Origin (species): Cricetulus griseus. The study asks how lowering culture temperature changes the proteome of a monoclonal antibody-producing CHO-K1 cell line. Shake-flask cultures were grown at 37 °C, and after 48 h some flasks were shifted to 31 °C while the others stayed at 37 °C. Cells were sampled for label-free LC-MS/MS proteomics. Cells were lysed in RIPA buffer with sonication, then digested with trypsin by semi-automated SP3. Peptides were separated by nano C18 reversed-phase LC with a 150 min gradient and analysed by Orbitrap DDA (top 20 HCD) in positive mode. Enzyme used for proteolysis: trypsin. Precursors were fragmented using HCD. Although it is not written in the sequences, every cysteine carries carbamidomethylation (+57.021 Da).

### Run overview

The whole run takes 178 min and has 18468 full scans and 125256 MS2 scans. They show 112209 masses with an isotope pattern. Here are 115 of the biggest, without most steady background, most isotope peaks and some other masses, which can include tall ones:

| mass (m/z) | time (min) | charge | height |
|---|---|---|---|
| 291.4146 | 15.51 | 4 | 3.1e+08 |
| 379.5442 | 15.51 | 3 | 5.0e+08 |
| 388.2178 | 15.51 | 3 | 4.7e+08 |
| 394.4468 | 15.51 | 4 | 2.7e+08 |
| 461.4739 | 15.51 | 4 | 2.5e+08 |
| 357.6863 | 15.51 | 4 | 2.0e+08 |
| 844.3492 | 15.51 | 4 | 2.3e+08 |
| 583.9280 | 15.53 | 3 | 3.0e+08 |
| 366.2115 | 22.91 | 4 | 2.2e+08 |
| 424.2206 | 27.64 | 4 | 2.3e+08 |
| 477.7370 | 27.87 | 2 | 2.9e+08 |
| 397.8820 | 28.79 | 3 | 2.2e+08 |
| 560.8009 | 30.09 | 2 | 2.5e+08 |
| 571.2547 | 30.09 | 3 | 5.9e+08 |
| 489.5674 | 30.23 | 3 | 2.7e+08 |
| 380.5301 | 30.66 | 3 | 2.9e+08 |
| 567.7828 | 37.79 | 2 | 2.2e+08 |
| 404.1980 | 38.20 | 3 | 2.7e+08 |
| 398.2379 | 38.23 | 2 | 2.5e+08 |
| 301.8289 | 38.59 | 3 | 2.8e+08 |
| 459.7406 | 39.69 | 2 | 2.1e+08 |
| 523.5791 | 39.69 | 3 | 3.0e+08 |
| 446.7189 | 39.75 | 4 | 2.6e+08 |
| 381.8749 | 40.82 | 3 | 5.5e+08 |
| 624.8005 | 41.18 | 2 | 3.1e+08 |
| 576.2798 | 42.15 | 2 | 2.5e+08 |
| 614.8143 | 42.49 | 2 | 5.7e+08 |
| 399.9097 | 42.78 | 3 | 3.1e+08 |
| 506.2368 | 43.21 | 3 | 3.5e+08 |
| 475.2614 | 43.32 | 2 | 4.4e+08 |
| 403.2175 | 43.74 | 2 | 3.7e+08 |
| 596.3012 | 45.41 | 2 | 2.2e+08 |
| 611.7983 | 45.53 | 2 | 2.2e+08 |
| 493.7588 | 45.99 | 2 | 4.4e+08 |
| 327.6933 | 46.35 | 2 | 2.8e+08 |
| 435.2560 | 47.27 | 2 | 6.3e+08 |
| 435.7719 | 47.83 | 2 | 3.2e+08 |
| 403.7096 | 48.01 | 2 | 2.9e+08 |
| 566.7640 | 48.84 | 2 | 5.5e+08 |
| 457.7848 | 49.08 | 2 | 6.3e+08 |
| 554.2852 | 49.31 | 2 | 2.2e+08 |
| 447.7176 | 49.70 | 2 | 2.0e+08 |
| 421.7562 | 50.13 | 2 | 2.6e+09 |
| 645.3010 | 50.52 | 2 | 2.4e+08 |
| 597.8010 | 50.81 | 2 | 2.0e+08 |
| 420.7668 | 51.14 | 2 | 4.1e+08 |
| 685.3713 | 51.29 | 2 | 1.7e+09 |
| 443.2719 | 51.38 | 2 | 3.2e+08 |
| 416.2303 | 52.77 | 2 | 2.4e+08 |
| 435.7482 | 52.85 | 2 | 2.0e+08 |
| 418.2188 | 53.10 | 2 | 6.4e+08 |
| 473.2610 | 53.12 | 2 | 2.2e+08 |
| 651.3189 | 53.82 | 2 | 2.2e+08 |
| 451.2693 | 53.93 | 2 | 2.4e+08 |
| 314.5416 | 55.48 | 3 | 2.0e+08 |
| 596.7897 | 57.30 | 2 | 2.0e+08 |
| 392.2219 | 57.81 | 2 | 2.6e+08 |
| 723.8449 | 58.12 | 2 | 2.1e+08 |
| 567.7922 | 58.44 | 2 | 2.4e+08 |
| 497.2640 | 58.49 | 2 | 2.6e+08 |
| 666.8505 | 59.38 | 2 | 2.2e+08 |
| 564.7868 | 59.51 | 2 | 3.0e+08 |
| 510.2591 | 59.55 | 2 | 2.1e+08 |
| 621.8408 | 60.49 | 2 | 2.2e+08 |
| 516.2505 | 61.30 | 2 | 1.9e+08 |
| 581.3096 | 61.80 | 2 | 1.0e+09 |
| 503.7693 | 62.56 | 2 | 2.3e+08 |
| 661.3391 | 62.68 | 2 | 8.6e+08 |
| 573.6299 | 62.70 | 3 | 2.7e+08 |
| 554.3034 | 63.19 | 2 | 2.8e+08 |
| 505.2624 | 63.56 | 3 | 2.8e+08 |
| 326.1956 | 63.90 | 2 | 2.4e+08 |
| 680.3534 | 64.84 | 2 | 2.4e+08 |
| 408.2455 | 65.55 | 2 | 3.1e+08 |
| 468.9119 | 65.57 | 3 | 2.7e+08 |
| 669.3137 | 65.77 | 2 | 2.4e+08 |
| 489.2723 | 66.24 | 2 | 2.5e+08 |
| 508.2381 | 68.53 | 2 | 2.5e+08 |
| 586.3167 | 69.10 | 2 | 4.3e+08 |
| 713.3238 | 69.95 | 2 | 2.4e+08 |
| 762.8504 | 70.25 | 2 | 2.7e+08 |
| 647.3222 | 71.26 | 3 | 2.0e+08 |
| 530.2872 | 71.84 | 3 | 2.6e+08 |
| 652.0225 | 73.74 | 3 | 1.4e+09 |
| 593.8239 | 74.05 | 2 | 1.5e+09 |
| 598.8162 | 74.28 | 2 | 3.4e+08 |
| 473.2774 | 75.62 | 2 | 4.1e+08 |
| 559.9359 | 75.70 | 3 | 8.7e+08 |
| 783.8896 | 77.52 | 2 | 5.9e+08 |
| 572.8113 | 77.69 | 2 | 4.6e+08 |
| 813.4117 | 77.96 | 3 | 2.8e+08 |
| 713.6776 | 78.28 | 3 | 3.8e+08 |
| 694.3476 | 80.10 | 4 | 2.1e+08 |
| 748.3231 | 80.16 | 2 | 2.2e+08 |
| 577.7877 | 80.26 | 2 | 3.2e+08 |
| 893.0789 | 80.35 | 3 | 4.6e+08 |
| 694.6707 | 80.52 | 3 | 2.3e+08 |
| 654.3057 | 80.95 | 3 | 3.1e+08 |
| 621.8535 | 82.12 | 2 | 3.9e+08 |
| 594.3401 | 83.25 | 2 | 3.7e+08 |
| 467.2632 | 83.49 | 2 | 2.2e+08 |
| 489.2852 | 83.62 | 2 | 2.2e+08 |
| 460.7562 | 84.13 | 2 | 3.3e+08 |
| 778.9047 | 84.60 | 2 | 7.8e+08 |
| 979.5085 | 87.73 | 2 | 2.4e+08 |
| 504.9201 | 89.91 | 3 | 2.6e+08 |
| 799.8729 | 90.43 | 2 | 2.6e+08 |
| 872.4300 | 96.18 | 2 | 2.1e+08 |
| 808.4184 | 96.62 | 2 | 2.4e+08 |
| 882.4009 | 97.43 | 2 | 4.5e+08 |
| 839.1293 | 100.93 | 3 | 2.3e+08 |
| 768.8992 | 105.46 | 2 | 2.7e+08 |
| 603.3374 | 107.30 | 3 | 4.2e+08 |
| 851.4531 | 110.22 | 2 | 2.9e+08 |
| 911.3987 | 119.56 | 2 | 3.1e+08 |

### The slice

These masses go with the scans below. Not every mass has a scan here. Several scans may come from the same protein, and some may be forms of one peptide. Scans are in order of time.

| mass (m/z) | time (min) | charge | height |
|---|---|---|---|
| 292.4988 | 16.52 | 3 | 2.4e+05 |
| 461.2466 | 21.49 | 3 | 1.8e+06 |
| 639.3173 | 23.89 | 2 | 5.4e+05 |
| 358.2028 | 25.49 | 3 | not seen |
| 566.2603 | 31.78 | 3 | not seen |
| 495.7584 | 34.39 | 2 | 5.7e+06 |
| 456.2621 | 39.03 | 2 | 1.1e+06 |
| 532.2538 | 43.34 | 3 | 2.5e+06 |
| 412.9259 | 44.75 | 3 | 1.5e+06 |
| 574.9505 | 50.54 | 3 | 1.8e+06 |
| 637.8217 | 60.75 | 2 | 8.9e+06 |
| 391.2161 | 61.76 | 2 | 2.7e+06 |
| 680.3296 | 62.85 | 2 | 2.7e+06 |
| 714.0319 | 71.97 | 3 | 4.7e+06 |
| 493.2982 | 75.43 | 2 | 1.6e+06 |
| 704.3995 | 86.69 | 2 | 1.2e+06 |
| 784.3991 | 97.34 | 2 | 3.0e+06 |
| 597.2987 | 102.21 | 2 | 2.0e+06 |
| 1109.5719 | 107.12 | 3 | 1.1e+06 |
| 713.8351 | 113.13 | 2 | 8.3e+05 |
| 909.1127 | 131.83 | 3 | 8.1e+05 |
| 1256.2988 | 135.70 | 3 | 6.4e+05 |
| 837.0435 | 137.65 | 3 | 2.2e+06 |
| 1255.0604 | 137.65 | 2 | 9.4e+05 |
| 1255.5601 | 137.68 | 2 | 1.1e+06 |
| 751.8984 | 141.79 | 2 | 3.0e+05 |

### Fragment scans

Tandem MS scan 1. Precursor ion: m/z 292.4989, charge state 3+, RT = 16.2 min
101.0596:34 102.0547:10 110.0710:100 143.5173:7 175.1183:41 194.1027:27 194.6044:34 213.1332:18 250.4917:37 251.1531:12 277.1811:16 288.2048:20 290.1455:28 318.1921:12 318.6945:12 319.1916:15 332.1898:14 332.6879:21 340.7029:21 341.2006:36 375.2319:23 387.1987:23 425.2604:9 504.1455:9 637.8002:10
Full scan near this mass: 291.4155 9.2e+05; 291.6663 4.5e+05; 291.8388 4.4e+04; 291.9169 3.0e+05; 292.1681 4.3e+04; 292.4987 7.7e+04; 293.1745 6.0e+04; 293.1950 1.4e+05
Assignments: 110.0710 -> Imm-H | 175.1183 -> y1 | 288.2048 -> y2 | 213.1332 -> y3^2+ | 251.1531 -> b2 | 102.0547 -> Imm-E | 425.2604 -> y3
ID: HLAEHLR, probability 85%
From: Coiled-coil domain-containing protein 22 (Ccdc22, A0A061HUX4)

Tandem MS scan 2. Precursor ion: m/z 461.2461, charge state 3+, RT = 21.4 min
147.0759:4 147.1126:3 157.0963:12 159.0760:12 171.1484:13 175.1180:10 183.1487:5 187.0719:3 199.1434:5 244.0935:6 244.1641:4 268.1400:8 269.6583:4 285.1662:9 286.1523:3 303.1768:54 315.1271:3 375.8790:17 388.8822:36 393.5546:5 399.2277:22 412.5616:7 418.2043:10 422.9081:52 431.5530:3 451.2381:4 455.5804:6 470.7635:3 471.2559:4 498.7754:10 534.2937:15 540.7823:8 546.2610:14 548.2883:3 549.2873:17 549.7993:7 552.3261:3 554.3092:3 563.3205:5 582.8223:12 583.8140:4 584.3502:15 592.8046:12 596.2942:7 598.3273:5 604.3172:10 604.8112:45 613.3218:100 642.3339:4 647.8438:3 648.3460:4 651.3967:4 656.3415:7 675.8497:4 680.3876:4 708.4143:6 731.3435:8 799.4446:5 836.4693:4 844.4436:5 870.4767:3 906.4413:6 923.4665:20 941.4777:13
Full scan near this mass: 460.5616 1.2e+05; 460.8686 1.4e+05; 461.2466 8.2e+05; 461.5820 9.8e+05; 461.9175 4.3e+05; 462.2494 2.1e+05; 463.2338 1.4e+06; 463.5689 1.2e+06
Assignments: 613.3218 -> y10^2+ | 303.1768 -> y2 | 604.8112 -> y10-NH3^2+ | 923.4665 -> y8-H2O | 549.2873 -> y9^2+ | 546.2610 -> y4 | 941.4777 -> y8 | 157.0963 -> b2 | 604.3172 -> b11^2+ | 175.1180 -> y1 | 418.2043 -> y3 | 285.1662 -> y2-H2O | 731.3435 -> y6 | 540.7823 -> y9-NH3^2+ | 244.0935 -> int(QD) | 455.5804 -> p-NH3^3+ | 708.4143 -> b7 | 651.3967 -> b6 | 836.4693 -> b8 | 269.6583 -> b5^2+ | 286.1523 -> y2-NH3
ID: GVQRPLGQQDQR, probability 99%
From: BRCA2 and CDKN1A-interacting protein (Bccip, G3IGN7)

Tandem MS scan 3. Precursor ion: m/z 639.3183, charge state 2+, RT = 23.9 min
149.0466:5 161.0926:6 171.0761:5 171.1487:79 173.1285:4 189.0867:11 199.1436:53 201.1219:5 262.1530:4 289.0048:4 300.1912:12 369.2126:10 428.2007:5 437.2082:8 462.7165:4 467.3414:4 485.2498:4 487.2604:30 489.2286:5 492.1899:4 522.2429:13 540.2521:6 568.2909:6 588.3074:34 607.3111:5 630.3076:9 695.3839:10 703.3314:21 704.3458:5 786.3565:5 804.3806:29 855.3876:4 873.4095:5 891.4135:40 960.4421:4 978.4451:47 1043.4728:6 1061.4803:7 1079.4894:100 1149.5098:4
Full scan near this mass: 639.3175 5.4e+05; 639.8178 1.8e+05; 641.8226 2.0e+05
Assignments: 1079.4894 -> y10 | 171.1487 -> a2 | 199.1436 -> b2 | 978.4451 -> y9 | 891.4135 -> y8 | 588.3074 -> y5 | 487.2604 -> y4 | 804.3806 -> y7 | 703.3314 -> y6 | 300.1912 -> b3 | 189.0867 -> int(TS) | 369.2126 -> b4-H2O | 630.3076 -> p-H2O^2+ | 437.2082 -> y8-H2O^2+ | 1061.4803 -> y10-H2O | 540.2521 -> y10^2+ | 161.0926 -> int(TS-CO) | 171.0761 -> int(TS-H2O) | 873.4095 -> y8-H2O | 201.1219 -> int(VT) | 262.1530 -> y2 | 960.4421 -> y9-H2O | 173.1285 -> int(VT-CO)
ID: VVTSSTDTPQSR, probability 99%
From: Proline-rich protein 11 isoform X1 (Prr11, A0A9J7GCU6)

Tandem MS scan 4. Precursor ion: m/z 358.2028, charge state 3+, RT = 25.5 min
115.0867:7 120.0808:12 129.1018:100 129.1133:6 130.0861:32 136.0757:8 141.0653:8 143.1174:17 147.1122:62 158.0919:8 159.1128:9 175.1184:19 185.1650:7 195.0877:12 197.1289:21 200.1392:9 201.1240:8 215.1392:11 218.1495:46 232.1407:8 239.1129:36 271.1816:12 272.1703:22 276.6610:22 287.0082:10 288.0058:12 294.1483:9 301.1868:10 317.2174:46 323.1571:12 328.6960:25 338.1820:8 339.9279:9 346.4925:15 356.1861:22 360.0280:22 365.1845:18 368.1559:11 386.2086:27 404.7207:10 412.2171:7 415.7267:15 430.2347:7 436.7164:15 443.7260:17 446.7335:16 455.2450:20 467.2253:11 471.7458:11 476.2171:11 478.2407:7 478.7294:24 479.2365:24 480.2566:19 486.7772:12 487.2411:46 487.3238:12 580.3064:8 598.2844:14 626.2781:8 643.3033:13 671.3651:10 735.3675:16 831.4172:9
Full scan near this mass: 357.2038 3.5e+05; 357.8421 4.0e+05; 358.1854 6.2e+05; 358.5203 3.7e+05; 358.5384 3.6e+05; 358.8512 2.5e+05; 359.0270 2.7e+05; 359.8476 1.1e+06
Assignments: 129.1018 -> y1-H2O | 147.1122 -> y1 | 317.2174 -> y3 | 218.1495 -> y2 | 130.0861 -> y1-NH3 | 480.2566 -> y9^2+ | 643.3033 -> b6 | 487.3238 -> y5 | 471.7458 -> y9-NH3^2+ | 301.1868 -> y6^2+ | 200.1392 -> y2-H2O | 159.1128 -> y3^2+ | 831.4172 -> y8 | 626.2781 -> b6-NH3 | 201.1240 -> y2-NH3
ID: IKDDNGLVAK, probability 99%
From: Twinkle mtDNA helicase (I79_023898, G3IJ66)
Likely co-fragmented peptide: VTHELQAM(+15.99)K, 3+, precursor 358.19. Ions: 294.1483 -> y2 | 338.1820 -> b3 | 365.1845 -> y3 | 467.2253 -> b4 | 580.3064 -> b5 | 735.3675 -> y6

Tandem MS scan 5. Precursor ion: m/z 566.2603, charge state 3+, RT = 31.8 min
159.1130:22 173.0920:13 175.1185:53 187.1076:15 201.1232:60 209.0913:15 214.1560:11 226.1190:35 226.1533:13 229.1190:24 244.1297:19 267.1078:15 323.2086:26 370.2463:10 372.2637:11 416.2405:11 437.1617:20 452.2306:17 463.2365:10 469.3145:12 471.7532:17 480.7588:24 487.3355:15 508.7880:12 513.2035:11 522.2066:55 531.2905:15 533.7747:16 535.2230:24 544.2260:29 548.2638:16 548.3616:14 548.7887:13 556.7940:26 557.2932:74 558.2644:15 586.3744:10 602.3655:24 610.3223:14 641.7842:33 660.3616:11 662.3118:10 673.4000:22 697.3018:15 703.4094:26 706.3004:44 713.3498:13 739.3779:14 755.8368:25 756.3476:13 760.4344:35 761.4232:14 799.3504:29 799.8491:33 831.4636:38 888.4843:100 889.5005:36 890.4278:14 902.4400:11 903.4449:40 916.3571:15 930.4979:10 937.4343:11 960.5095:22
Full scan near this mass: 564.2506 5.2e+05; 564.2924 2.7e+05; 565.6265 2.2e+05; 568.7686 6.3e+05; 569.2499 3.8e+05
Assignments: 175.1185 -> y1 | 706.3004 -> y11^2+ | 641.7842 -> y10^2+ | 799.8491 -> y13^2+ iso1 | 799.3504 -> y13^2+ | 755.8368 -> y12^2+ | 159.1130 -> a2 | 187.1076 -> b2 | 697.3018 -> y11-H2O^2+ | 713.3498 -> y5 | 937.4343 -> y7
ID: VSVESEESHSHWQR, probability 99%
From: Sulfite oxidase, mitochondrial (Suox, G3HRK3)

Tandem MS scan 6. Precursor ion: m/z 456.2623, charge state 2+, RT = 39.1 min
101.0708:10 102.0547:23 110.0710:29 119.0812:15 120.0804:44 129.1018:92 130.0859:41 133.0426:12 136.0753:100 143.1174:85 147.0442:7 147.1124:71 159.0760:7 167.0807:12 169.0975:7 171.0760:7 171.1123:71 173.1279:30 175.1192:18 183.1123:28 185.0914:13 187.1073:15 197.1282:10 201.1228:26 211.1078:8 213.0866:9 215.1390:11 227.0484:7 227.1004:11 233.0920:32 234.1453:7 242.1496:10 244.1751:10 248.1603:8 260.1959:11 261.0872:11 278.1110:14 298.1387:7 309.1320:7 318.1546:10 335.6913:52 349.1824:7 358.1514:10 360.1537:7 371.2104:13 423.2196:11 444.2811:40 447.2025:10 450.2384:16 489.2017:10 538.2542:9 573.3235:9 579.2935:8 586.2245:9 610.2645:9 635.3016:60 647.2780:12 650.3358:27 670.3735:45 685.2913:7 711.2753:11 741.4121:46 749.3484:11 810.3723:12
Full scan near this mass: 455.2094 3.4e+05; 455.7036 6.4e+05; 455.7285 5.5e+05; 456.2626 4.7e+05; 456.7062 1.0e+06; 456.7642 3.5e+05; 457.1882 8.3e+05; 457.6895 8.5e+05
Assignments: 129.1018 -> y1-H2O | 143.1174 -> a2 | 171.1123 -> b2 | 147.1124 -> y1 | 335.6913 -> y6^2+ | 741.4121 -> y7 | 670.3735 -> y6 | 130.0859 -> y1-NH3 | 444.2811 -> y4 | 102.0547 -> Imm-E | 450.2384 -> b5-H2O | 371.2104 -> y7^2+ | 242.1496 -> b3 | 573.3235 -> y5 | 298.1387 -> int(APE) | 234.1453 -> y2
ID: AVAPEPLSK, probability 99%
From: 28S rRNA (cytosine-C(5))-methyltransferase (Nsun5, A0A8C2LKC7)

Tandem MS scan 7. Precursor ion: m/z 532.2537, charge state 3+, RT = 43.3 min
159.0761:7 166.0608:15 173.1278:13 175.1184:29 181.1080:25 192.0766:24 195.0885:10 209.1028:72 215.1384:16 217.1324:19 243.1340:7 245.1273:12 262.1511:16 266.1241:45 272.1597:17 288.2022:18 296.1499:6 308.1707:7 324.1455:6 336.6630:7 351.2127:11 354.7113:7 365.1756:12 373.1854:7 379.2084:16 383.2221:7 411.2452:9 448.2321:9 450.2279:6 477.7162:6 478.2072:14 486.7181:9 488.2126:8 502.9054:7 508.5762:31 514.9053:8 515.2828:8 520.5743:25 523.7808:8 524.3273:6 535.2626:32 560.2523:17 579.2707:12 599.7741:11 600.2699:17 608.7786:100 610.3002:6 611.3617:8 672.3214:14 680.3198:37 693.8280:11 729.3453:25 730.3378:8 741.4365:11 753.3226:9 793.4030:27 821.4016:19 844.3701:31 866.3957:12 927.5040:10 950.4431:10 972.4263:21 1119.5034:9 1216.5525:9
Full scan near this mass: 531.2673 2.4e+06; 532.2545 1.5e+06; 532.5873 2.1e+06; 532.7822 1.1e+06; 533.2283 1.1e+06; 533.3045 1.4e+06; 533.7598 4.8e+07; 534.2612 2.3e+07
Assignments: 608.7786 -> y10^2+ | 209.1028 -> b2 | 266.1241 -> b3 | 535.2626 -> y4 | 844.3701 -> y7 | 508.5762 -> y13^3+ | 175.1184 -> y1 | 181.1080 -> a2 | 729.3453 -> y6 | 972.4263 -> y8 | 217.1324 -> int(PF-CO) | 288.2022 -> y2 | 600.2699 -> y10-NH3^2+ | 560.2523 -> y9^2+ | 379.2084 -> b4 | 672.3214 -> y5 | 478.2072 -> y8-NH3^2+ | 245.1273 -> int(PF) | 365.1756 -> y6^2+ | 693.8280 -> y12^2+ | 351.2127 -> a4 | 599.7741 -> y10-H2O^2+ | 195.0885 -> int(HG) | 1216.5525 -> y10 | 1119.5034 -> y9 | 448.2321 -> y3 | 486.7181 -> y8^2+ | 488.2126 -> int(PFQD) | 373.1854 -> int(PFQ) | 336.6630 -> y5^2+ | 308.1707 -> int(HGI) | 477.7162 -> y8-H2O^2+
ID: AHGIPFQDGHSCLR, probability 99%
From: Twinkle mtDNA helicase (I79_023898, G3IJ66)

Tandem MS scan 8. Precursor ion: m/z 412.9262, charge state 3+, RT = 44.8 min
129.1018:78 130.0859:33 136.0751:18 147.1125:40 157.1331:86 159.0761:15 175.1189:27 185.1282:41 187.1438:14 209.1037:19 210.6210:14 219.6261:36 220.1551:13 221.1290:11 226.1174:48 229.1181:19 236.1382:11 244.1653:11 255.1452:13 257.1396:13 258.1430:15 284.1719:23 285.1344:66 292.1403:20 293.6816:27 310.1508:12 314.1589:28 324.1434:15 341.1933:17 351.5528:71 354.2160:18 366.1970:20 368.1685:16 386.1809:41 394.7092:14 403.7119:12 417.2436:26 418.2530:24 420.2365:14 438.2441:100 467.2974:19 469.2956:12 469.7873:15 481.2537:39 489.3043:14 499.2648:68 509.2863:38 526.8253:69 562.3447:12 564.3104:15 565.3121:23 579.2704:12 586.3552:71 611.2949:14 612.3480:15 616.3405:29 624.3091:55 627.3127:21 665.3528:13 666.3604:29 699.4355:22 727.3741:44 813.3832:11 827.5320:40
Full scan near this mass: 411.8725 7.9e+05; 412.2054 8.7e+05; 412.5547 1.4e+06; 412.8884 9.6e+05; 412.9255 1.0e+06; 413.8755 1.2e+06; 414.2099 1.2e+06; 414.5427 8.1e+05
Assignments: 157.1331 -> a2 | 129.1018 -> y1-H2O | 351.5528 -> y10^3+ | 586.3552 -> y6 | 526.8253 -> y10^2+ | 226.1174 -> int(PAG) | 185.1282 -> b2 | 147.1125 -> y1 | 827.5320 -> y8 | 130.0859 -> y1-NH3 | 293.6816 -> y6^2+ | 699.4355 -> y7 | 467.2974 -> int(PQKL) | 354.2160 -> int(PQK) | 469.7873 -> y9-NH3^2+ | 489.3043 -> y5 | 562.3447 -> y11^2+ | 469.2956 -> y9-H2O^2+
ID: LAPQKLPAGTLK, probability 99%
From: Pseudouridylate synthase RPUSD4, mitochondrial (Rpusd4, G3HFJ7)
Likely co-fragmented peptide: HFTILDAPGHK, 3+, precursor 412.55. Ions: 284.1719 -> y2 | 285.1344 -> b2 | 341.1933 -> y3 | 386.1809 -> b3 | 438.2441 -> y4 | 499.2648 -> b4 | 509.2863 -> y5 | 612.3480 -> b5 | 624.3091 -> y6 | 727.3741 -> b6

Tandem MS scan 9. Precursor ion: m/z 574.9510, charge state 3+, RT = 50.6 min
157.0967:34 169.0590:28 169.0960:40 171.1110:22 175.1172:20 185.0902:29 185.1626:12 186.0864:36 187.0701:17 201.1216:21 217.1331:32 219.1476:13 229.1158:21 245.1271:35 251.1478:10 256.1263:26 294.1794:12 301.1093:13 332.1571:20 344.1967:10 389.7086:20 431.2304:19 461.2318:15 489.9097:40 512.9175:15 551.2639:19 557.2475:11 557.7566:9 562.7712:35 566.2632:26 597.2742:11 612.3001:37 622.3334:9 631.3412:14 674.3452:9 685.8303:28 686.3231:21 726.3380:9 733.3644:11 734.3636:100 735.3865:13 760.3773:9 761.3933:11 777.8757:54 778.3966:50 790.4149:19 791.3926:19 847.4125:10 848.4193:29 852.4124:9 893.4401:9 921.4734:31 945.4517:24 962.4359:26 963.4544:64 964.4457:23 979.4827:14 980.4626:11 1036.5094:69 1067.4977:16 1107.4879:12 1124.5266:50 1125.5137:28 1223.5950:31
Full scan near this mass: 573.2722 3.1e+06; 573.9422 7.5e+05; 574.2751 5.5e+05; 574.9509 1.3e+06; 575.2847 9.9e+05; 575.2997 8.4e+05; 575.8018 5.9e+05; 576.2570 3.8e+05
Assignments: 734.3636 -> y13^2+ | 963.4544 -> y8-NH3 | 777.8757 -> y14^2+ | 1124.5266 -> y10 | 489.9097 -> y13^3+ | 169.0960 -> b2 | 612.3001 -> y11^2+ | 562.7712 -> y10^2+ | 1223.5950 -> y11 | 685.8303 -> y12^2+ | 256.1263 -> b3 | 389.7086 -> y6^2+ | 332.1571 -> int(SPF) | 1067.4977 -> y9 | 631.3412 -> y5 | 1107.4879 -> y10-NH3 | 980.4626 -> y8 | 761.3933 -> y6-NH3 | 344.1967 -> int(PFV) | 893.4401 -> y7
ID: APSPFVGSSDFNNQKK, probability 99%
From: Twinkle mtDNA helicase (I79_023898, G3IJ66)

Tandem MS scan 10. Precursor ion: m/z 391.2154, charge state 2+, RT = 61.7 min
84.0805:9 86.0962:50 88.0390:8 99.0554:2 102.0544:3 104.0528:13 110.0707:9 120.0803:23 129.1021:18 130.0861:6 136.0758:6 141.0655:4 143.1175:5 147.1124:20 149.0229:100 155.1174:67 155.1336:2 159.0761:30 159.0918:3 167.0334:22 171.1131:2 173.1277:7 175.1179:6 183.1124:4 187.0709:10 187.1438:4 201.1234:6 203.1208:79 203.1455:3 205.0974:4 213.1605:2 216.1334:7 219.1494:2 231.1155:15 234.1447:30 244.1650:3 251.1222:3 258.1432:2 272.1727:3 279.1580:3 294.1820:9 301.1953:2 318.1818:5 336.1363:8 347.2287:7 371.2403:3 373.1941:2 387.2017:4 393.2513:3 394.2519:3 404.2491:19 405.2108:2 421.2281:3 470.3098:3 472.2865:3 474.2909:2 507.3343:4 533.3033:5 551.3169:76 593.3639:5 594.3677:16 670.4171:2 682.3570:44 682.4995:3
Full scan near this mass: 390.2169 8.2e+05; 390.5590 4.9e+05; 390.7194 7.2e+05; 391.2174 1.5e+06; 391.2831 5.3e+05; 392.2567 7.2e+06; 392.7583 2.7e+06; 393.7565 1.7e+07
Assignments: 203.1208 -> a2 | 551.3169 -> y5 | 86.0962 -> Imm-L/I | 682.3570 -> y6 | 234.1447 -> y2 | 120.0803 -> Imm-F | 147.1124 -> y1 | 404.2491 -> y4 | 129.1021 -> y1-H2O | 231.1155 -> b2 | 104.0528 -> Imm-M | 84.0805 -> Imm-K-NH3 | 336.1363 -> int(MFG) | 347.2287 -> y3 | 216.1334 -> y2-H2O | 173.1277 -> int(LS-CO) | 130.0861 -> y1-NH3 | 201.1234 -> int(LS) | 318.1818 -> int(FGL) | 533.3033 -> y5-H2O | 143.1175 -> int(GL-CO) | 205.0974 -> int(FG) | 183.1124 -> int(LS-H2O) | 258.1432 -> int(GLS) | 405.2108 -> int(FGLS) | 171.1131 -> int(GL)
ID: VMFGLSK, probability 99%
From: Twinkle mtDNA helicase (I79_023898, G3IJ66)

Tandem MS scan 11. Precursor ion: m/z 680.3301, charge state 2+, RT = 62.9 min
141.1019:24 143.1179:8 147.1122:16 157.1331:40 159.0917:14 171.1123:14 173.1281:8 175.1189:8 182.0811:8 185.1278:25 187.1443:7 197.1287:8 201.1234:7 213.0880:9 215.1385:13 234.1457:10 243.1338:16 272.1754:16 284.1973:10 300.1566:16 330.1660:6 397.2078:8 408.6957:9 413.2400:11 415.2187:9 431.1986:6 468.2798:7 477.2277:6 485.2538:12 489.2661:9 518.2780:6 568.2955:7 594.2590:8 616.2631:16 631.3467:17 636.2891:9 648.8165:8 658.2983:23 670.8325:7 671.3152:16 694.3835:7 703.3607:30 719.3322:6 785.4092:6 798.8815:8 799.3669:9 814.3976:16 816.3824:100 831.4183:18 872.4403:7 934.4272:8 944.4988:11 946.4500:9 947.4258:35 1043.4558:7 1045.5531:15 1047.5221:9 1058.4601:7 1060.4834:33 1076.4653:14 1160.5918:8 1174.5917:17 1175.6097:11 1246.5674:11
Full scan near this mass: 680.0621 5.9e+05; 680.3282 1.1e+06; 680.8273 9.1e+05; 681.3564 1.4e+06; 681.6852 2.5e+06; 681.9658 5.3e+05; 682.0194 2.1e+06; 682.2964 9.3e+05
Assignments: 816.3824 -> y7 | 947.4258 -> y8 | 147.1122 -> y1 | 671.3152 -> p-H2O^2+ | 300.1566 -> int(GLE) | 1076.4653 -> y9 | 171.1123 -> b2 | 413.2400 -> b4 | 1246.5674 -> y11 | 284.1973 -> b3 | 234.1457 -> y2 | 408.6957 -> y7^2+ | 799.3669 -> y7-NH3 | 143.1179 -> a2 | 1058.4601 -> y9-H2O | 719.3322 -> y6 | 477.2277 -> y4 | 431.1986 -> int(GLEM)
ID: LGLEMPNQDQSK, probability 99%
From: Pseudouridylate synthase RPUSD4, mitochondrial (Rpusd4, G3HFJ7)

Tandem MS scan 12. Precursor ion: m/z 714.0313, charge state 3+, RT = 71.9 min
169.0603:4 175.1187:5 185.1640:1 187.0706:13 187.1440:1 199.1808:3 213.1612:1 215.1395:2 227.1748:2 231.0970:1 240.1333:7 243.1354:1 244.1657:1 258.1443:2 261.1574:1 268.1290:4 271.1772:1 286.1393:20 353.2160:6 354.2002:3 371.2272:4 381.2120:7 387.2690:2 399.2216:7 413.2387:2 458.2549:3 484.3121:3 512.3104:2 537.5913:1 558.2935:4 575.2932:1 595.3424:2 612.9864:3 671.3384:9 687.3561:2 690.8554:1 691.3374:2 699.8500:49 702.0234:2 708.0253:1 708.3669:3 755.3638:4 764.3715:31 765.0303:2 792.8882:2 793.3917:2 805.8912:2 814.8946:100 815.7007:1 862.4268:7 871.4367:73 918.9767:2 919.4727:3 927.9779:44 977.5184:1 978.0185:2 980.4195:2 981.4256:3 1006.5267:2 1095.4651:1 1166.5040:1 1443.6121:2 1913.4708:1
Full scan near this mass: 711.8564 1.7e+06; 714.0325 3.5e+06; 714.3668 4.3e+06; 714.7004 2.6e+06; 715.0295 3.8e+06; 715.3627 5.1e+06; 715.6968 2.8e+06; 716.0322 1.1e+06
Assignments: 814.8946 -> y14^2+ | 871.4367 -> y15^2+ | 699.8500 -> y12^2+ | 927.9779 -> y16^2+ | 764.3715 -> y13^2+ | 286.1393 -> b3 | 187.0706 -> b2 | 671.3384 -> y11^2+ | 381.2120 -> b4-H2O | 399.2216 -> b4 | 862.4268 -> y15-H2O^2+ | 175.1187 -> y1 | 371.2272 -> a4 | 755.3638 -> y13-H2O^2+ | 558.2935 -> y9^2+ | 169.0603 -> b2-H2O | 268.1290 -> b3-H2O | 919.4727 -> y16-NH3^2+ | 199.1808 -> int(LL-CO) | 484.3121 -> a5 | 458.2549 -> y7^2+ | 805.8912 -> y14-H2O^2+ | 215.1395 -> int(LT) | 978.0185 -> y17^2+ iso1 | 595.3424 -> b6-H2O | 227.1748 -> int(LL) | 258.1443 -> a3 | 691.3374 -> y12-NH3^2+ | 512.3104 -> b5 | 918.9767 -> y16-H2O^2+ | 387.2690 -> y3 | 187.1440 -> int(LT-CO) | 213.1612 -> int(VL) | 977.5184 -> y17^2+ | 708.0253 -> p-H2O^3+ | 231.0970 -> int(TE) | 185.1640 -> int(VL-CO) | 271.1772 -> y2-NH3
ID: EGVLLTEGPEAENREEVLR, probability 99%
From: Twinkle mtDNA helicase (I79_023898, G3IJ66)

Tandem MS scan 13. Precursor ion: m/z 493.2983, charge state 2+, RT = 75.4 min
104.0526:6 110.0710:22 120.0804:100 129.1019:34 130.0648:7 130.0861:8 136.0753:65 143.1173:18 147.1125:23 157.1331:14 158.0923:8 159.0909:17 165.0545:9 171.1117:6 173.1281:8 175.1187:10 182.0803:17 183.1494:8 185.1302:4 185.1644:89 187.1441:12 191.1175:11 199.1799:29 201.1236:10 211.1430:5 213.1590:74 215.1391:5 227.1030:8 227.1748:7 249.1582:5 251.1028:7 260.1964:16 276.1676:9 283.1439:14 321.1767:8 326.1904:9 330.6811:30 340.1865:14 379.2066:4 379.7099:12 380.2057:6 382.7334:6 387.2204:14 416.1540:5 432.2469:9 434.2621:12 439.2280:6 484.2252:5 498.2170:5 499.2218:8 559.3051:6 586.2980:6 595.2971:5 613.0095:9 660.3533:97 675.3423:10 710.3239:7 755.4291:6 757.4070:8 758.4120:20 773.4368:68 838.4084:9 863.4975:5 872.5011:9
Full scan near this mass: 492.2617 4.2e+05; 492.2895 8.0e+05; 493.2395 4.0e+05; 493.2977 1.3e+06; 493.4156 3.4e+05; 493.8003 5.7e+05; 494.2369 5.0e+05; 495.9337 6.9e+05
Assignments: 660.3533 -> y6 | 185.1644 -> a2 | 213.1590 -> b2 | 773.4368 -> y7 | 129.1019 -> y1-H2O | 330.6811 -> y6^2+ | 147.1125 -> y1 | 340.1865 -> int(LPE) | 387.2204 -> y7^2+ | 434.2621 -> y4 | 872.5011 -> y8 | 130.0861 -> y1-NH3 | 321.1767 -> y3 | 755.4291 -> y7-H2O
ID: LVLPELSSK, probability 99%
From: Coiled-coil domain-containing protein 22 (Ccdc22, A0A061HUX4)

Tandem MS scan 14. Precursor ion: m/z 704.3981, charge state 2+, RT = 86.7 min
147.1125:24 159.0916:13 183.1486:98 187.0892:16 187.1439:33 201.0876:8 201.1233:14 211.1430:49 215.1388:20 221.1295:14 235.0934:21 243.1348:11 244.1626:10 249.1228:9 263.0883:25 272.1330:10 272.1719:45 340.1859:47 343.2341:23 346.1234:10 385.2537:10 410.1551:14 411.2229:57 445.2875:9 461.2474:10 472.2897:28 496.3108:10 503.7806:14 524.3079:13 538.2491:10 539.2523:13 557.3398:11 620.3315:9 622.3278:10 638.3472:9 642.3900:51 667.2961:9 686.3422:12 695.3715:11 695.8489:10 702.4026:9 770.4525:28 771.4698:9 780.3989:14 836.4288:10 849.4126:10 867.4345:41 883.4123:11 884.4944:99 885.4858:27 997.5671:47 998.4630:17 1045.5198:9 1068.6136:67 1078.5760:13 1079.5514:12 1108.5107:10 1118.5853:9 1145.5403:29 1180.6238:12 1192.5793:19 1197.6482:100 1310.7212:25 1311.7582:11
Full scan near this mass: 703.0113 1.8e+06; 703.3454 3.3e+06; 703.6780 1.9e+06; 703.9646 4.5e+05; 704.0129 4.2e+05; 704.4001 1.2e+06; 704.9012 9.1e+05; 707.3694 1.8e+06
Assignments: 1197.6482 -> y11 | 884.4944 -> y8 | 183.1486 -> a2 | 1068.6136 -> y10 | 411.2229 -> b4 | 642.3900 -> y6 | 211.1430 -> b2 | 997.5671 -> y9 | 340.1859 -> b3 | 272.1719 -> y2 | 770.4525 -> y7 | 472.2897 -> y4 | 1310.7212 -> y12 | 215.1388 -> int(LE-CO) | 201.1233 -> int(LS) | 524.3079 -> b5 | 1180.6238 -> y11-NH3 | 243.1348 -> int(LE) | 385.2537 -> y3 | 496.3108 -> a5 | 620.3315 -> b6-H2O | 638.3472 -> b6 | 201.0876 -> int(EA)
ID: PLEALNQGLSLPR, probability 99%
From: Twinkle mtDNA helicase (I79_023898, G3IJ66)

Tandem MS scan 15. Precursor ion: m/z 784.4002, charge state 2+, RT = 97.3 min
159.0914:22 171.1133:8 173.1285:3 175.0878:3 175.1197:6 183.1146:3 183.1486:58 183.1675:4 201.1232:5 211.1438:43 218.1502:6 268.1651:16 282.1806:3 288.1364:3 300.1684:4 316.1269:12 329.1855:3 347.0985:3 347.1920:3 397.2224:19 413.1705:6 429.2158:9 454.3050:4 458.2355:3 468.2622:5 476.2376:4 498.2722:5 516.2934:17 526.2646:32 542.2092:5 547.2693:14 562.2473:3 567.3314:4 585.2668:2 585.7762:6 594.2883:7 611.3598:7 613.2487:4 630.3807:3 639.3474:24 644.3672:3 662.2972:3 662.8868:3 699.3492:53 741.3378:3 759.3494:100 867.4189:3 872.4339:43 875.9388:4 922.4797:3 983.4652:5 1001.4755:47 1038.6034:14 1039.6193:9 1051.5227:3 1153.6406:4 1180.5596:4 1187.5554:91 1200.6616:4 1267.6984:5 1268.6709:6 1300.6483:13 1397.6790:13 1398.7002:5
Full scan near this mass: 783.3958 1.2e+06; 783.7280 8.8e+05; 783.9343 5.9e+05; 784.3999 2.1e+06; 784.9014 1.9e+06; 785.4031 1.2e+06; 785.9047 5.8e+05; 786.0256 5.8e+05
Assignments: 759.3494 -> y7 | 1187.5554 -> y10 | 183.1486 -> int(PL-CO) | 699.3492 -> y12^2+ | 1001.4755 -> y9 | 211.1438 -> int(PL) | 872.4339 -> y8 | 526.2646 -> int(PLWE) | 639.3474 -> int(PLWEL) | 159.0914 -> Imm-W | 397.2224 -> int(PLW) | 268.1651 -> b3 | 547.2693 -> y5 | 1397.6790 -> y12 | 1300.6483 -> y11 | 316.1269 -> int(WE) | 429.2158 -> int(LWE) | 171.1133 -> b2 | 594.2883 -> y10^2+ | 585.7762 -> y10-NH3^2+ | 218.1502 -> y2 | 542.2092 -> int(PDAEE) | 201.1232 -> y2-NH3 | 983.4652 -> y9-H2O | 476.2376 -> y4 | 567.3314 -> b5 | 300.1684 -> int(LW) | 613.2487 -> int(PDAEEA) | 288.1364 -> int(WE-CO) | 347.1920 -> y3 | 741.3378 -> y7-H2O | 662.2972 -> y6 | 329.1855 -> y3-H2O | 585.2668 -> y10-H2O^2+
ID: AVPLWELPDAEEAK, probability 99%
From: Twinkle mtDNA helicase (I79_023898, G3IJ66)

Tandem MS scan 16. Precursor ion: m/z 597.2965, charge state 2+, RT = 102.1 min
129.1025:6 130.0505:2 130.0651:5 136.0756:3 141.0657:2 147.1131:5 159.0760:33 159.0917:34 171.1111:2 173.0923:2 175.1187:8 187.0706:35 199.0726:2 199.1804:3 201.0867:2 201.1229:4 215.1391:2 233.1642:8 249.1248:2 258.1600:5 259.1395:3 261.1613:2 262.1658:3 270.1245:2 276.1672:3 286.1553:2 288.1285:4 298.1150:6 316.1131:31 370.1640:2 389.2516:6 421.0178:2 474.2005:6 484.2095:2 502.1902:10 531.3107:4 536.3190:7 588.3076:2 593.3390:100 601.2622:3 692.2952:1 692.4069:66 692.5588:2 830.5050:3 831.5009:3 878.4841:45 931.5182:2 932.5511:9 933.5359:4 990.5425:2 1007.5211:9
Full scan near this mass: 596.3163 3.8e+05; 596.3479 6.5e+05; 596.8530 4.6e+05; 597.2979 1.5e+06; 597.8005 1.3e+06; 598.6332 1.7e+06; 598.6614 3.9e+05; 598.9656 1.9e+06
Assignments: 593.3390 -> y5 | 692.4069 -> y6 | 878.4841 -> y7 | 187.0706 -> b2 | 159.0917 -> Imm-W | 159.0760 -> a2 | 316.1131 -> b3 | 502.1902 -> b4 | 1007.5211 -> y8 | 175.1187 -> y1 | 233.1642 -> int(FI-CO) | 536.3190 -> y4 | 389.2516 -> y3 | 474.2005 -> a4 | 258.1600 -> y2-H2O | 276.1672 -> y2 | 259.1395 -> y2-NH3 | 601.2622 -> b5 | 215.1391 -> int(IT) | 261.1613 -> int(FI) | 286.1553 -> int(WV) | 201.0867 -> int(AE) | 173.0923 -> int(AE-CO)
ID: DAEWVGFITR, probability 99%
From: Acid ceramidase (Asah1, A0A9J7EZ11)

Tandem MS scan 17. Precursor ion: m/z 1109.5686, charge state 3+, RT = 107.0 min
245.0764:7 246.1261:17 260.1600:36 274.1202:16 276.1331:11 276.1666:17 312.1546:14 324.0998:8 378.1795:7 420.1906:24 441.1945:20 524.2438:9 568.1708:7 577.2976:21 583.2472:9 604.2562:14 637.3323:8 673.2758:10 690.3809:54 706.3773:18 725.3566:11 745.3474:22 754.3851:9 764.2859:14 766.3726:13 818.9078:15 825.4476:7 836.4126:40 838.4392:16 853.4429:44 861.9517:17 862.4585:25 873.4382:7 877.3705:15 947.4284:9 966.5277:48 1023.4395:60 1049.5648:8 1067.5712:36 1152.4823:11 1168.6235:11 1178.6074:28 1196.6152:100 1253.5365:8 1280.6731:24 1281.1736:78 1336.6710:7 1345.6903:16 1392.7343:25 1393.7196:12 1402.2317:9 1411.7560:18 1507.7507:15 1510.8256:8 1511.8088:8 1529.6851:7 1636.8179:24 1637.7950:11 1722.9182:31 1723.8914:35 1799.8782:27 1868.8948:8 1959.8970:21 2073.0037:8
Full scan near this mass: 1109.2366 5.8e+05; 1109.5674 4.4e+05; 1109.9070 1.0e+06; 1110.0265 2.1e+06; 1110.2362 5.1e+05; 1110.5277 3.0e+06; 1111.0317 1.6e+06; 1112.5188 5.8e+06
Assignments: 1281.1736 -> y23^2+ | 853.4429 -> y15-NH3^2+ | 1722.9182 -> y15 | 1799.8782 -> b16-NH3 | 862.4585 -> y15^2+ iso1 | 745.3474 -> y6 | 1411.7560 -> y12 | 706.3773 -> y12^2+ | 861.9517 -> y15^2+ | 276.1666 -> y2 | 1345.6903 -> y24^2+ | 312.1546 -> int(PDV) | 766.3726 -> b6 | 1393.7196 -> y12-H2O | 1168.6235 -> y21^2+ | 1402.2317 -> y25^2+ | 524.2438 -> b4 | 637.3323 -> b5 | 1510.8256 -> y13 | 378.1795 -> b3-H2O | 873.4382 -> y7 | 1336.6710 -> y24-H2O^2+
ID: FTFQLEPQAQATQ(+0.98)IPDVPVTLQKPEQDTR, probability 35% or FTFQLEPQAQ(+0.98)ATQIPDVPVTLQKPEQDTR, probability 30% or FTFQLEPQ(+0.98)AQATQIPDVPVTLQKPEQDTR, probability 10%
From: Coiled-coil domain-containing protein 22 (Ccdc22, A0A061HUX4), if the peptide is right

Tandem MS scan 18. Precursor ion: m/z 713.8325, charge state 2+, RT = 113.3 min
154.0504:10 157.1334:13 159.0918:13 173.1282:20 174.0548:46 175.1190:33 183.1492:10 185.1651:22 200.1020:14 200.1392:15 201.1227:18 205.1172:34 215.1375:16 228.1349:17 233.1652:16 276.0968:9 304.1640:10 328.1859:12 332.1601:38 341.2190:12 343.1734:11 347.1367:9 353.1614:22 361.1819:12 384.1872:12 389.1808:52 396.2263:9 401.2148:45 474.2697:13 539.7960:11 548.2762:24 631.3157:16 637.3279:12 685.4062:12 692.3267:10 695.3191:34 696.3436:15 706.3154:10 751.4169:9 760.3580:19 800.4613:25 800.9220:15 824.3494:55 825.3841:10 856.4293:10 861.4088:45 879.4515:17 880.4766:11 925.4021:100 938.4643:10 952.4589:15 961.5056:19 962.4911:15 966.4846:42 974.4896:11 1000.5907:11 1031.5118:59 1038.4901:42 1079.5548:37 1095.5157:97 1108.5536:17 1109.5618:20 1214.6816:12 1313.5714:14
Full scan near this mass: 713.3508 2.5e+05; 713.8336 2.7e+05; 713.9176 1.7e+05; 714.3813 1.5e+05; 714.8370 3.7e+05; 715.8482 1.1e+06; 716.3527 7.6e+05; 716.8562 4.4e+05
Assignments: 925.4021 -> y7 | 1095.5157 -> y9 | 1031.5118 -> y9-CH4SO | 824.3494 -> y6 | 389.1808 -> b3 | 401.2148 -> y3 | 861.4088 -> y7-CH4SO | 1038.4901 -> y8 | 332.1601 -> b2 | 695.3191 -> y5 | 175.1190 -> y1 | 548.2762 -> y4 | 760.3580 -> y6-CH4SO | 215.1375 -> int(LT) | 631.3157 -> y5-CH4SO | 1313.5714 -> y10 | 159.0918 -> Imm-W | 361.1819 -> a3 | 384.1872 -> y3-NH3 | 974.4896 -> y8-CH4SO | 304.1640 -> y2 | 276.0968 -> int(W(+31.99)G)
ID: LW(+31.99)GLTEM(+15.99)FPER, probability 90%
From: Mitochondrial import receptor subunit TOM22 homolog (Tomm22, A0A3L7I2K8)

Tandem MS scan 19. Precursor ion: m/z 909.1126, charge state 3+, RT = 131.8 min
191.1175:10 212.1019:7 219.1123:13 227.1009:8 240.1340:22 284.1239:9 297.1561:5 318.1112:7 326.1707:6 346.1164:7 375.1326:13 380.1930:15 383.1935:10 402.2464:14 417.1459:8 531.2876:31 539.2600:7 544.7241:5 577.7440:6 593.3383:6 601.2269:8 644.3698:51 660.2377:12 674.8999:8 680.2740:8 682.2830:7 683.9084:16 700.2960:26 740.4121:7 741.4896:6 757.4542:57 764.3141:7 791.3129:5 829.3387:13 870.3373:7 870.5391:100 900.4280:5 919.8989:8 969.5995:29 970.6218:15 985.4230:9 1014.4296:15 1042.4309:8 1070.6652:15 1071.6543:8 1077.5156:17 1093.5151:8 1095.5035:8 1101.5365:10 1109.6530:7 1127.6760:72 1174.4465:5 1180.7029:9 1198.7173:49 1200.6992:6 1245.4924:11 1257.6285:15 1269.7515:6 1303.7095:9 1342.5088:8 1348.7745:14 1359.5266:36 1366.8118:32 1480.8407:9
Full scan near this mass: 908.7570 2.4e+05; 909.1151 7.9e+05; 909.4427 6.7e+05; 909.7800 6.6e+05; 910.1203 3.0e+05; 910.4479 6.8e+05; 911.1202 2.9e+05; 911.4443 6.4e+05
Assignments: no ion series assigned
ID: unidentified

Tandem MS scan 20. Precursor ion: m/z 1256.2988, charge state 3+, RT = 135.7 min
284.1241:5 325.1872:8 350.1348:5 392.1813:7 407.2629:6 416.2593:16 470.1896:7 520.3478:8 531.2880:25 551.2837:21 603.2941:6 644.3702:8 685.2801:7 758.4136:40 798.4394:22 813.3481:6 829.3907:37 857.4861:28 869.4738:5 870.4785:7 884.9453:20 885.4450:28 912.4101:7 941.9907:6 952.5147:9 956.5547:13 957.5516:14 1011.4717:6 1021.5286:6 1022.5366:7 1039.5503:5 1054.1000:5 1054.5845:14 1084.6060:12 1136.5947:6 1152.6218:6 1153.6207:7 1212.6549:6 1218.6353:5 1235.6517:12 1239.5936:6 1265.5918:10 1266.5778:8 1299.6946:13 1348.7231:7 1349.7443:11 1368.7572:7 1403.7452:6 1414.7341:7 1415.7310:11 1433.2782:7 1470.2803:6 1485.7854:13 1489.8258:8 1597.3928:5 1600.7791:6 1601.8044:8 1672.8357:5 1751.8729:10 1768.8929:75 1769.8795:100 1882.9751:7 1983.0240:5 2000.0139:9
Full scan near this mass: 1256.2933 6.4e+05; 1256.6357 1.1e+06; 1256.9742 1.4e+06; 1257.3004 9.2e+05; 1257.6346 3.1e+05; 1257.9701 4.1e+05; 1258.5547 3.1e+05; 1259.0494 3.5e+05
Assignments: 1768.8929 -> y16 | 758.4136 -> y6 | 829.3907 -> b7 | 857.4861 -> y7 | 885.4450 -> y16^2+ iso1 | 531.2880 -> y4 | 551.2837 -> int(PEPNL) | 884.9453 -> y16^2+ | 416.2593 -> y3 | 957.5516 -> y8 iso1 | 956.5547 -> y8 | 1485.7854 -> y13 | 1299.6946 -> y11 | 1235.6517 -> b11 | 1084.6060 -> y9 | 1415.7310 -> y12 iso1 | 1751.8729 -> y16-NH3 | 520.3478 -> int(PPLVL) | 644.3702 -> y5 | 325.1872 -> int(PNL) | 1414.7341 -> y12 | 470.1896 -> int(PADAD) | 392.1813 -> int(LYD) | 1348.7231 -> b12 | 407.2629 -> int(PPLV) | 1136.5947 -> b10 | 1600.7791 -> y14 | 1212.6549 -> y10 | 350.1348 -> int(YDA) | 284.1241 -> int(PAD) | 1218.6353 -> b11-NH3
ID: FMPEPNLPPLVLYDATSLPADADSQQVVNIDQLR, probability 99%
From: Glutamyl-tRNA(Gln) amidotransferase subunit B, mitochondrial (Gatb, G3ID32)

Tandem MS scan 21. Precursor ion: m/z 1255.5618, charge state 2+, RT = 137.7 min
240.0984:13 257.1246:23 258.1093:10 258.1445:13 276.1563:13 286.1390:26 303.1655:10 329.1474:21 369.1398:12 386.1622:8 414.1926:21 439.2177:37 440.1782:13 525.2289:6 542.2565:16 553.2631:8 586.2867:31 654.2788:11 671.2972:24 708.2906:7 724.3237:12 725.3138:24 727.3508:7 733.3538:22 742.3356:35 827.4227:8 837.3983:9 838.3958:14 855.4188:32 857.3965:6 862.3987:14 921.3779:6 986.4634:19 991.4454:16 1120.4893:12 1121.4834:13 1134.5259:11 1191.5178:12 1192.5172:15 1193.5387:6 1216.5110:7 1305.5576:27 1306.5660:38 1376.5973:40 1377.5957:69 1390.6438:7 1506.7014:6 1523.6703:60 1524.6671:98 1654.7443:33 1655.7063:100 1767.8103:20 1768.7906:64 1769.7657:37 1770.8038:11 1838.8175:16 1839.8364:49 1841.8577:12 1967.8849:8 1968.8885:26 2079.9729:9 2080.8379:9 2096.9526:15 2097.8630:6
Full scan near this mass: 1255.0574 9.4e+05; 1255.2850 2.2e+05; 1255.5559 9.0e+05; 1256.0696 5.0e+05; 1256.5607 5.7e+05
Assignments: 1655.7063 -> y13 | 1524.6671 -> y12 | 1377.5957 -> y11 | 1768.7906 -> y14 | 1839.8364 -> y15 | 1306.5660 -> y10 | 439.2177 -> y3 | 742.3356 -> b7 | 855.4188 -> b8 | 586.2867 -> y4 | 286.1390 -> b3 | 1968.8885 -> y16 | 671.2972 -> b6 | 725.3138 -> b7-NH3 | 257.1246 -> int(QQ) | 733.3538 -> y5 | 414.1926 -> b4 | 329.1474 -> int(QEA) | 986.4634 -> b9 | 991.4454 -> y7 | 542.2565 -> b5 | 1192.5172 -> y9 iso1 | 2096.9526 -> y17 | 862.3987 -> y6 | 838.3958 -> b8-NH3 | 276.1563 -> y2 | 258.1445 -> a3 | 1121.4834 -> y8 iso1 | 240.0984 -> int(QE-H2O) | 1191.5178 -> y9 | 1120.4893 -> y8 | 724.3237 -> b7-H2O | 654.2788 -> b6-NH3 | 258.1093 -> int(QE) | 837.3983 -> b8-H2O | 827.4227 -> a8 | 1390.6438 -> b13 | 525.2289 -> b5-NH3
ID: DGLQQEALMFAN(+0.98)AEEEFFYEK, probability 60% or DGLQQEALMFANAEEEFFYEK with an M+1 precursor, probability 20%
From: BRCA2 and CDKN1A-interacting protein (Bccip, G3IGN7), if the peptide is right

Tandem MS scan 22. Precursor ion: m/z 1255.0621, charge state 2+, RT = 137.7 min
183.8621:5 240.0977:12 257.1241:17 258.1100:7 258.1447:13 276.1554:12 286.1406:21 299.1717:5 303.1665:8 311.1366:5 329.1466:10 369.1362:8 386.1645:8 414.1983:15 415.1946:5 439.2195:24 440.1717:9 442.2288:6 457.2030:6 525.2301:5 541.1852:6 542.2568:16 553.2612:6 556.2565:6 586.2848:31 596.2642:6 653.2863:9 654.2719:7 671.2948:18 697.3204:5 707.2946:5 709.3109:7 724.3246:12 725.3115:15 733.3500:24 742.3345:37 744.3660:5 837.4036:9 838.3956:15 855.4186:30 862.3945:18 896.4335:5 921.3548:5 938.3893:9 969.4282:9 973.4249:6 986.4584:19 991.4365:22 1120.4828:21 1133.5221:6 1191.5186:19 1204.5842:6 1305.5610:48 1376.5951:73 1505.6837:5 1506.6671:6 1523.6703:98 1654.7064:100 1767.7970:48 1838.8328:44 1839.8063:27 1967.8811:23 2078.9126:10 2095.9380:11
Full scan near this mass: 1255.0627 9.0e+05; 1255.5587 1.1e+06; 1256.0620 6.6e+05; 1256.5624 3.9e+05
Assignments: 1654.7064 -> y13 | 1523.6703 -> y12 | 1376.5951 -> y11 | 1305.5610 -> y10 | 1767.7970 -> y14 | 1838.8328 -> y15 | 742.3345 -> b7 | 586.2848 -> y4 | 855.4186 -> b8 | 733.3500 -> y5 | 439.2195 -> y3 | 1967.8811 -> y16 | 991.4365 -> y7 | 286.1406 -> b3 | 1120.4828 -> y8 | 1191.5186 -> y9 | 986.4584 -> b9 | 862.3945 -> y6 | 671.2948 -> b6 | 257.1241 -> int(QQ) | 542.2568 -> b5 | 414.1983 -> b4 | 838.3956 -> b8-NH3 | 725.3115 -> b7-NH3 | 258.1447 -> a3 | 276.1554 -> y2 | 724.3246 -> b7-H2O | 240.0977 -> int(QE-H2O) | 2095.9380 -> y17 | 2078.9126 -> y17-NH3 | 329.1466 -> int(QEA) | 837.4036 -> b8-H2O | 653.2863 -> y10^2+ | 969.4282 -> b9-NH3 | 386.1645 -> int(QQE) | 258.1100 -> int(QE) | 654.2719 -> b6-NH3 | 1133.5221 -> b10 | 1204.5842 -> b11 | 973.4249 -> y7-H2O | 442.2288 -> int(QEAL) | 457.2030 -> int(QQEA) | 311.1366 -> int(FY) | 525.2301 -> b5-NH3 | 299.1717 -> int(GLQ)
ID: DGLQQEALMFANAEEEFFYEK, probability 99%
From: BRCA2 and CDKN1A-interacting protein (Bccip, G3IGN7)

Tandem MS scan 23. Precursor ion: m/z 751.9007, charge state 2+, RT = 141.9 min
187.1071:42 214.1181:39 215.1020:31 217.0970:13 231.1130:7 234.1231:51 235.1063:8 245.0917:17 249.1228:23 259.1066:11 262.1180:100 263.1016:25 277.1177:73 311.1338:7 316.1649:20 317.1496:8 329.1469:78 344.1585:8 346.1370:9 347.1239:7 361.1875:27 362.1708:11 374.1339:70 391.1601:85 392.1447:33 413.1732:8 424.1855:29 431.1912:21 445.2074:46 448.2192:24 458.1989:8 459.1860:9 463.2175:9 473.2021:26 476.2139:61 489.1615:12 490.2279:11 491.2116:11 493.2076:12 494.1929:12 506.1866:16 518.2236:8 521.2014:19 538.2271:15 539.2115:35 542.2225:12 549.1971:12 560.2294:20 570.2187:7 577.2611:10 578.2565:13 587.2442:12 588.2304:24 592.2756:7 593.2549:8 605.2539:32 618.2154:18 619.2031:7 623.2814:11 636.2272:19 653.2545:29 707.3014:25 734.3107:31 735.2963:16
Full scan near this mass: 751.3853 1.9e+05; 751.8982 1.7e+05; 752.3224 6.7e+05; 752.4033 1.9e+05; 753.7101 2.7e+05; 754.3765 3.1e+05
Assignments: 361.1875 -> y3 | 344.1585 -> y3-NH3
ID: (+42.01)-GLYAAAAAVLAGAEGR, probability 55%
From: 28S rRNA (cytosine-C(5))-methyltransferase (Nsun5, A0A8C2LKC7), if the peptide is right

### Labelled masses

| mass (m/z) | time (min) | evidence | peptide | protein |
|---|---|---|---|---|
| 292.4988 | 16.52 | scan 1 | HLAEHLR | Ccdc22 |
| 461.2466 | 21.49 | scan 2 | GVQRPLGQQDQR | Bccip |
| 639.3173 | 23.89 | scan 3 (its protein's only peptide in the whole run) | VVTSSTDTPQSR | Prr11 (rests on one peptide) |
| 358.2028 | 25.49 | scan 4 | IKDDNGLVAK | Twinkle mtDNA helicase (G3IJ66) |
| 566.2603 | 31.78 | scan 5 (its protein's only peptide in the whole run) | VSVESEESHSHWQR | Suox (rests on one peptide) |
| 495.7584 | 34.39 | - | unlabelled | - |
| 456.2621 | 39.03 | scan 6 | AVAPEPLSK | Nsun5 |
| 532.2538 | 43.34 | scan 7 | AHGIPFQDGHSCLR | Twinkle mtDNA helicase (G3IJ66) |
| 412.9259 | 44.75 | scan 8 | LAPQKLPAGTLK | Rpusd4 |
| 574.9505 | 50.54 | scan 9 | APSPFVGSSDFNNQKK | Twinkle mtDNA helicase (G3IJ66) |
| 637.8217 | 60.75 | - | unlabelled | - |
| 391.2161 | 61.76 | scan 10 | VMFGLSK | Twinkle mtDNA helicase (G3IJ66) |
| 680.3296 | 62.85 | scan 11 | LGLEMPNQDQSK | Rpusd4 |
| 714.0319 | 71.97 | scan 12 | EGVLLTEGPEAENREEVLR | Twinkle mtDNA helicase (G3IJ66) |
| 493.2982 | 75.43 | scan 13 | LVLPELSSK | Ccdc22 |
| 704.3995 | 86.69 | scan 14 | PLEALNQGLSLPR | Twinkle mtDNA helicase (G3IJ66) |
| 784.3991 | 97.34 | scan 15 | AVPLWELPDAEEAK | Twinkle mtDNA helicase (G3IJ66) |
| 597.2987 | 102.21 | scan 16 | DAEWVGFITR | Asah1 |
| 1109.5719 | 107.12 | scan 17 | FTFQLEPQAQATQ(+0.98)IPDVPVTLQKPEQDTR (only a guess) | Ccdc22, if the peptide is right |
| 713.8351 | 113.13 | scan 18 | LW(+31.99)GLTEM(+15.99)FPER | Tomm22 |
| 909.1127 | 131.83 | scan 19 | unlabelled | - |
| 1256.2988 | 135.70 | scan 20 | FMPEPNLPPLVLYDATSLPADADSQQVVNIDQLR | Gatb |
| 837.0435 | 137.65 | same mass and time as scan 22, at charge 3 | DGLQQEALMFANAEEEFFYEK | Bccip |
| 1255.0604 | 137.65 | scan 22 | DGLQQEALMFANAEEEFFYEK | Bccip |
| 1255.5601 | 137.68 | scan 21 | DGLQQEALMFAN(+0.98)AEEEFFYEK (uncertain) | Bccip, if the peptide is right |
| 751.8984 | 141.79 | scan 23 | (+42.01)-GLYAAAAAVLAGAEGR (uncertain) | Nsun5, if the peptide is right |

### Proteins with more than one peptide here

- Scans 1 and 13: 2 peptides of Coiled-coil domain-containing protein 22 (Ccdc22, A0A061HUX4). These scans cover residues 169-177 and 251-257 of its 627 residues. Scan 17 may belong here too.
- Scans 2 and 22: 2 peptides of BRCA2 and CDKN1A-interacting protein (Bccip, G3IGN7). These scans cover residues 13-24 and 238-258 of its 313 residues. Scan 21 may belong here too.
- Scans 4, 7, 9, 10, 12, 14 and 15: 7 peptides of Twinkle mtDNA helicase (I79_023898, G3IJ66). These scans cover residues 66-95, 139-157, 162-175, 179-185, 343-355 and 642-651 of its 690 residues.
- Scans 8 and 11: 2 peptides of Pseudouridylate synthase RPUSD4, mitochondrial (Rpusd4, G3HFJ7). These scans cover residues 295-306 and 356-367 of its 377 residues.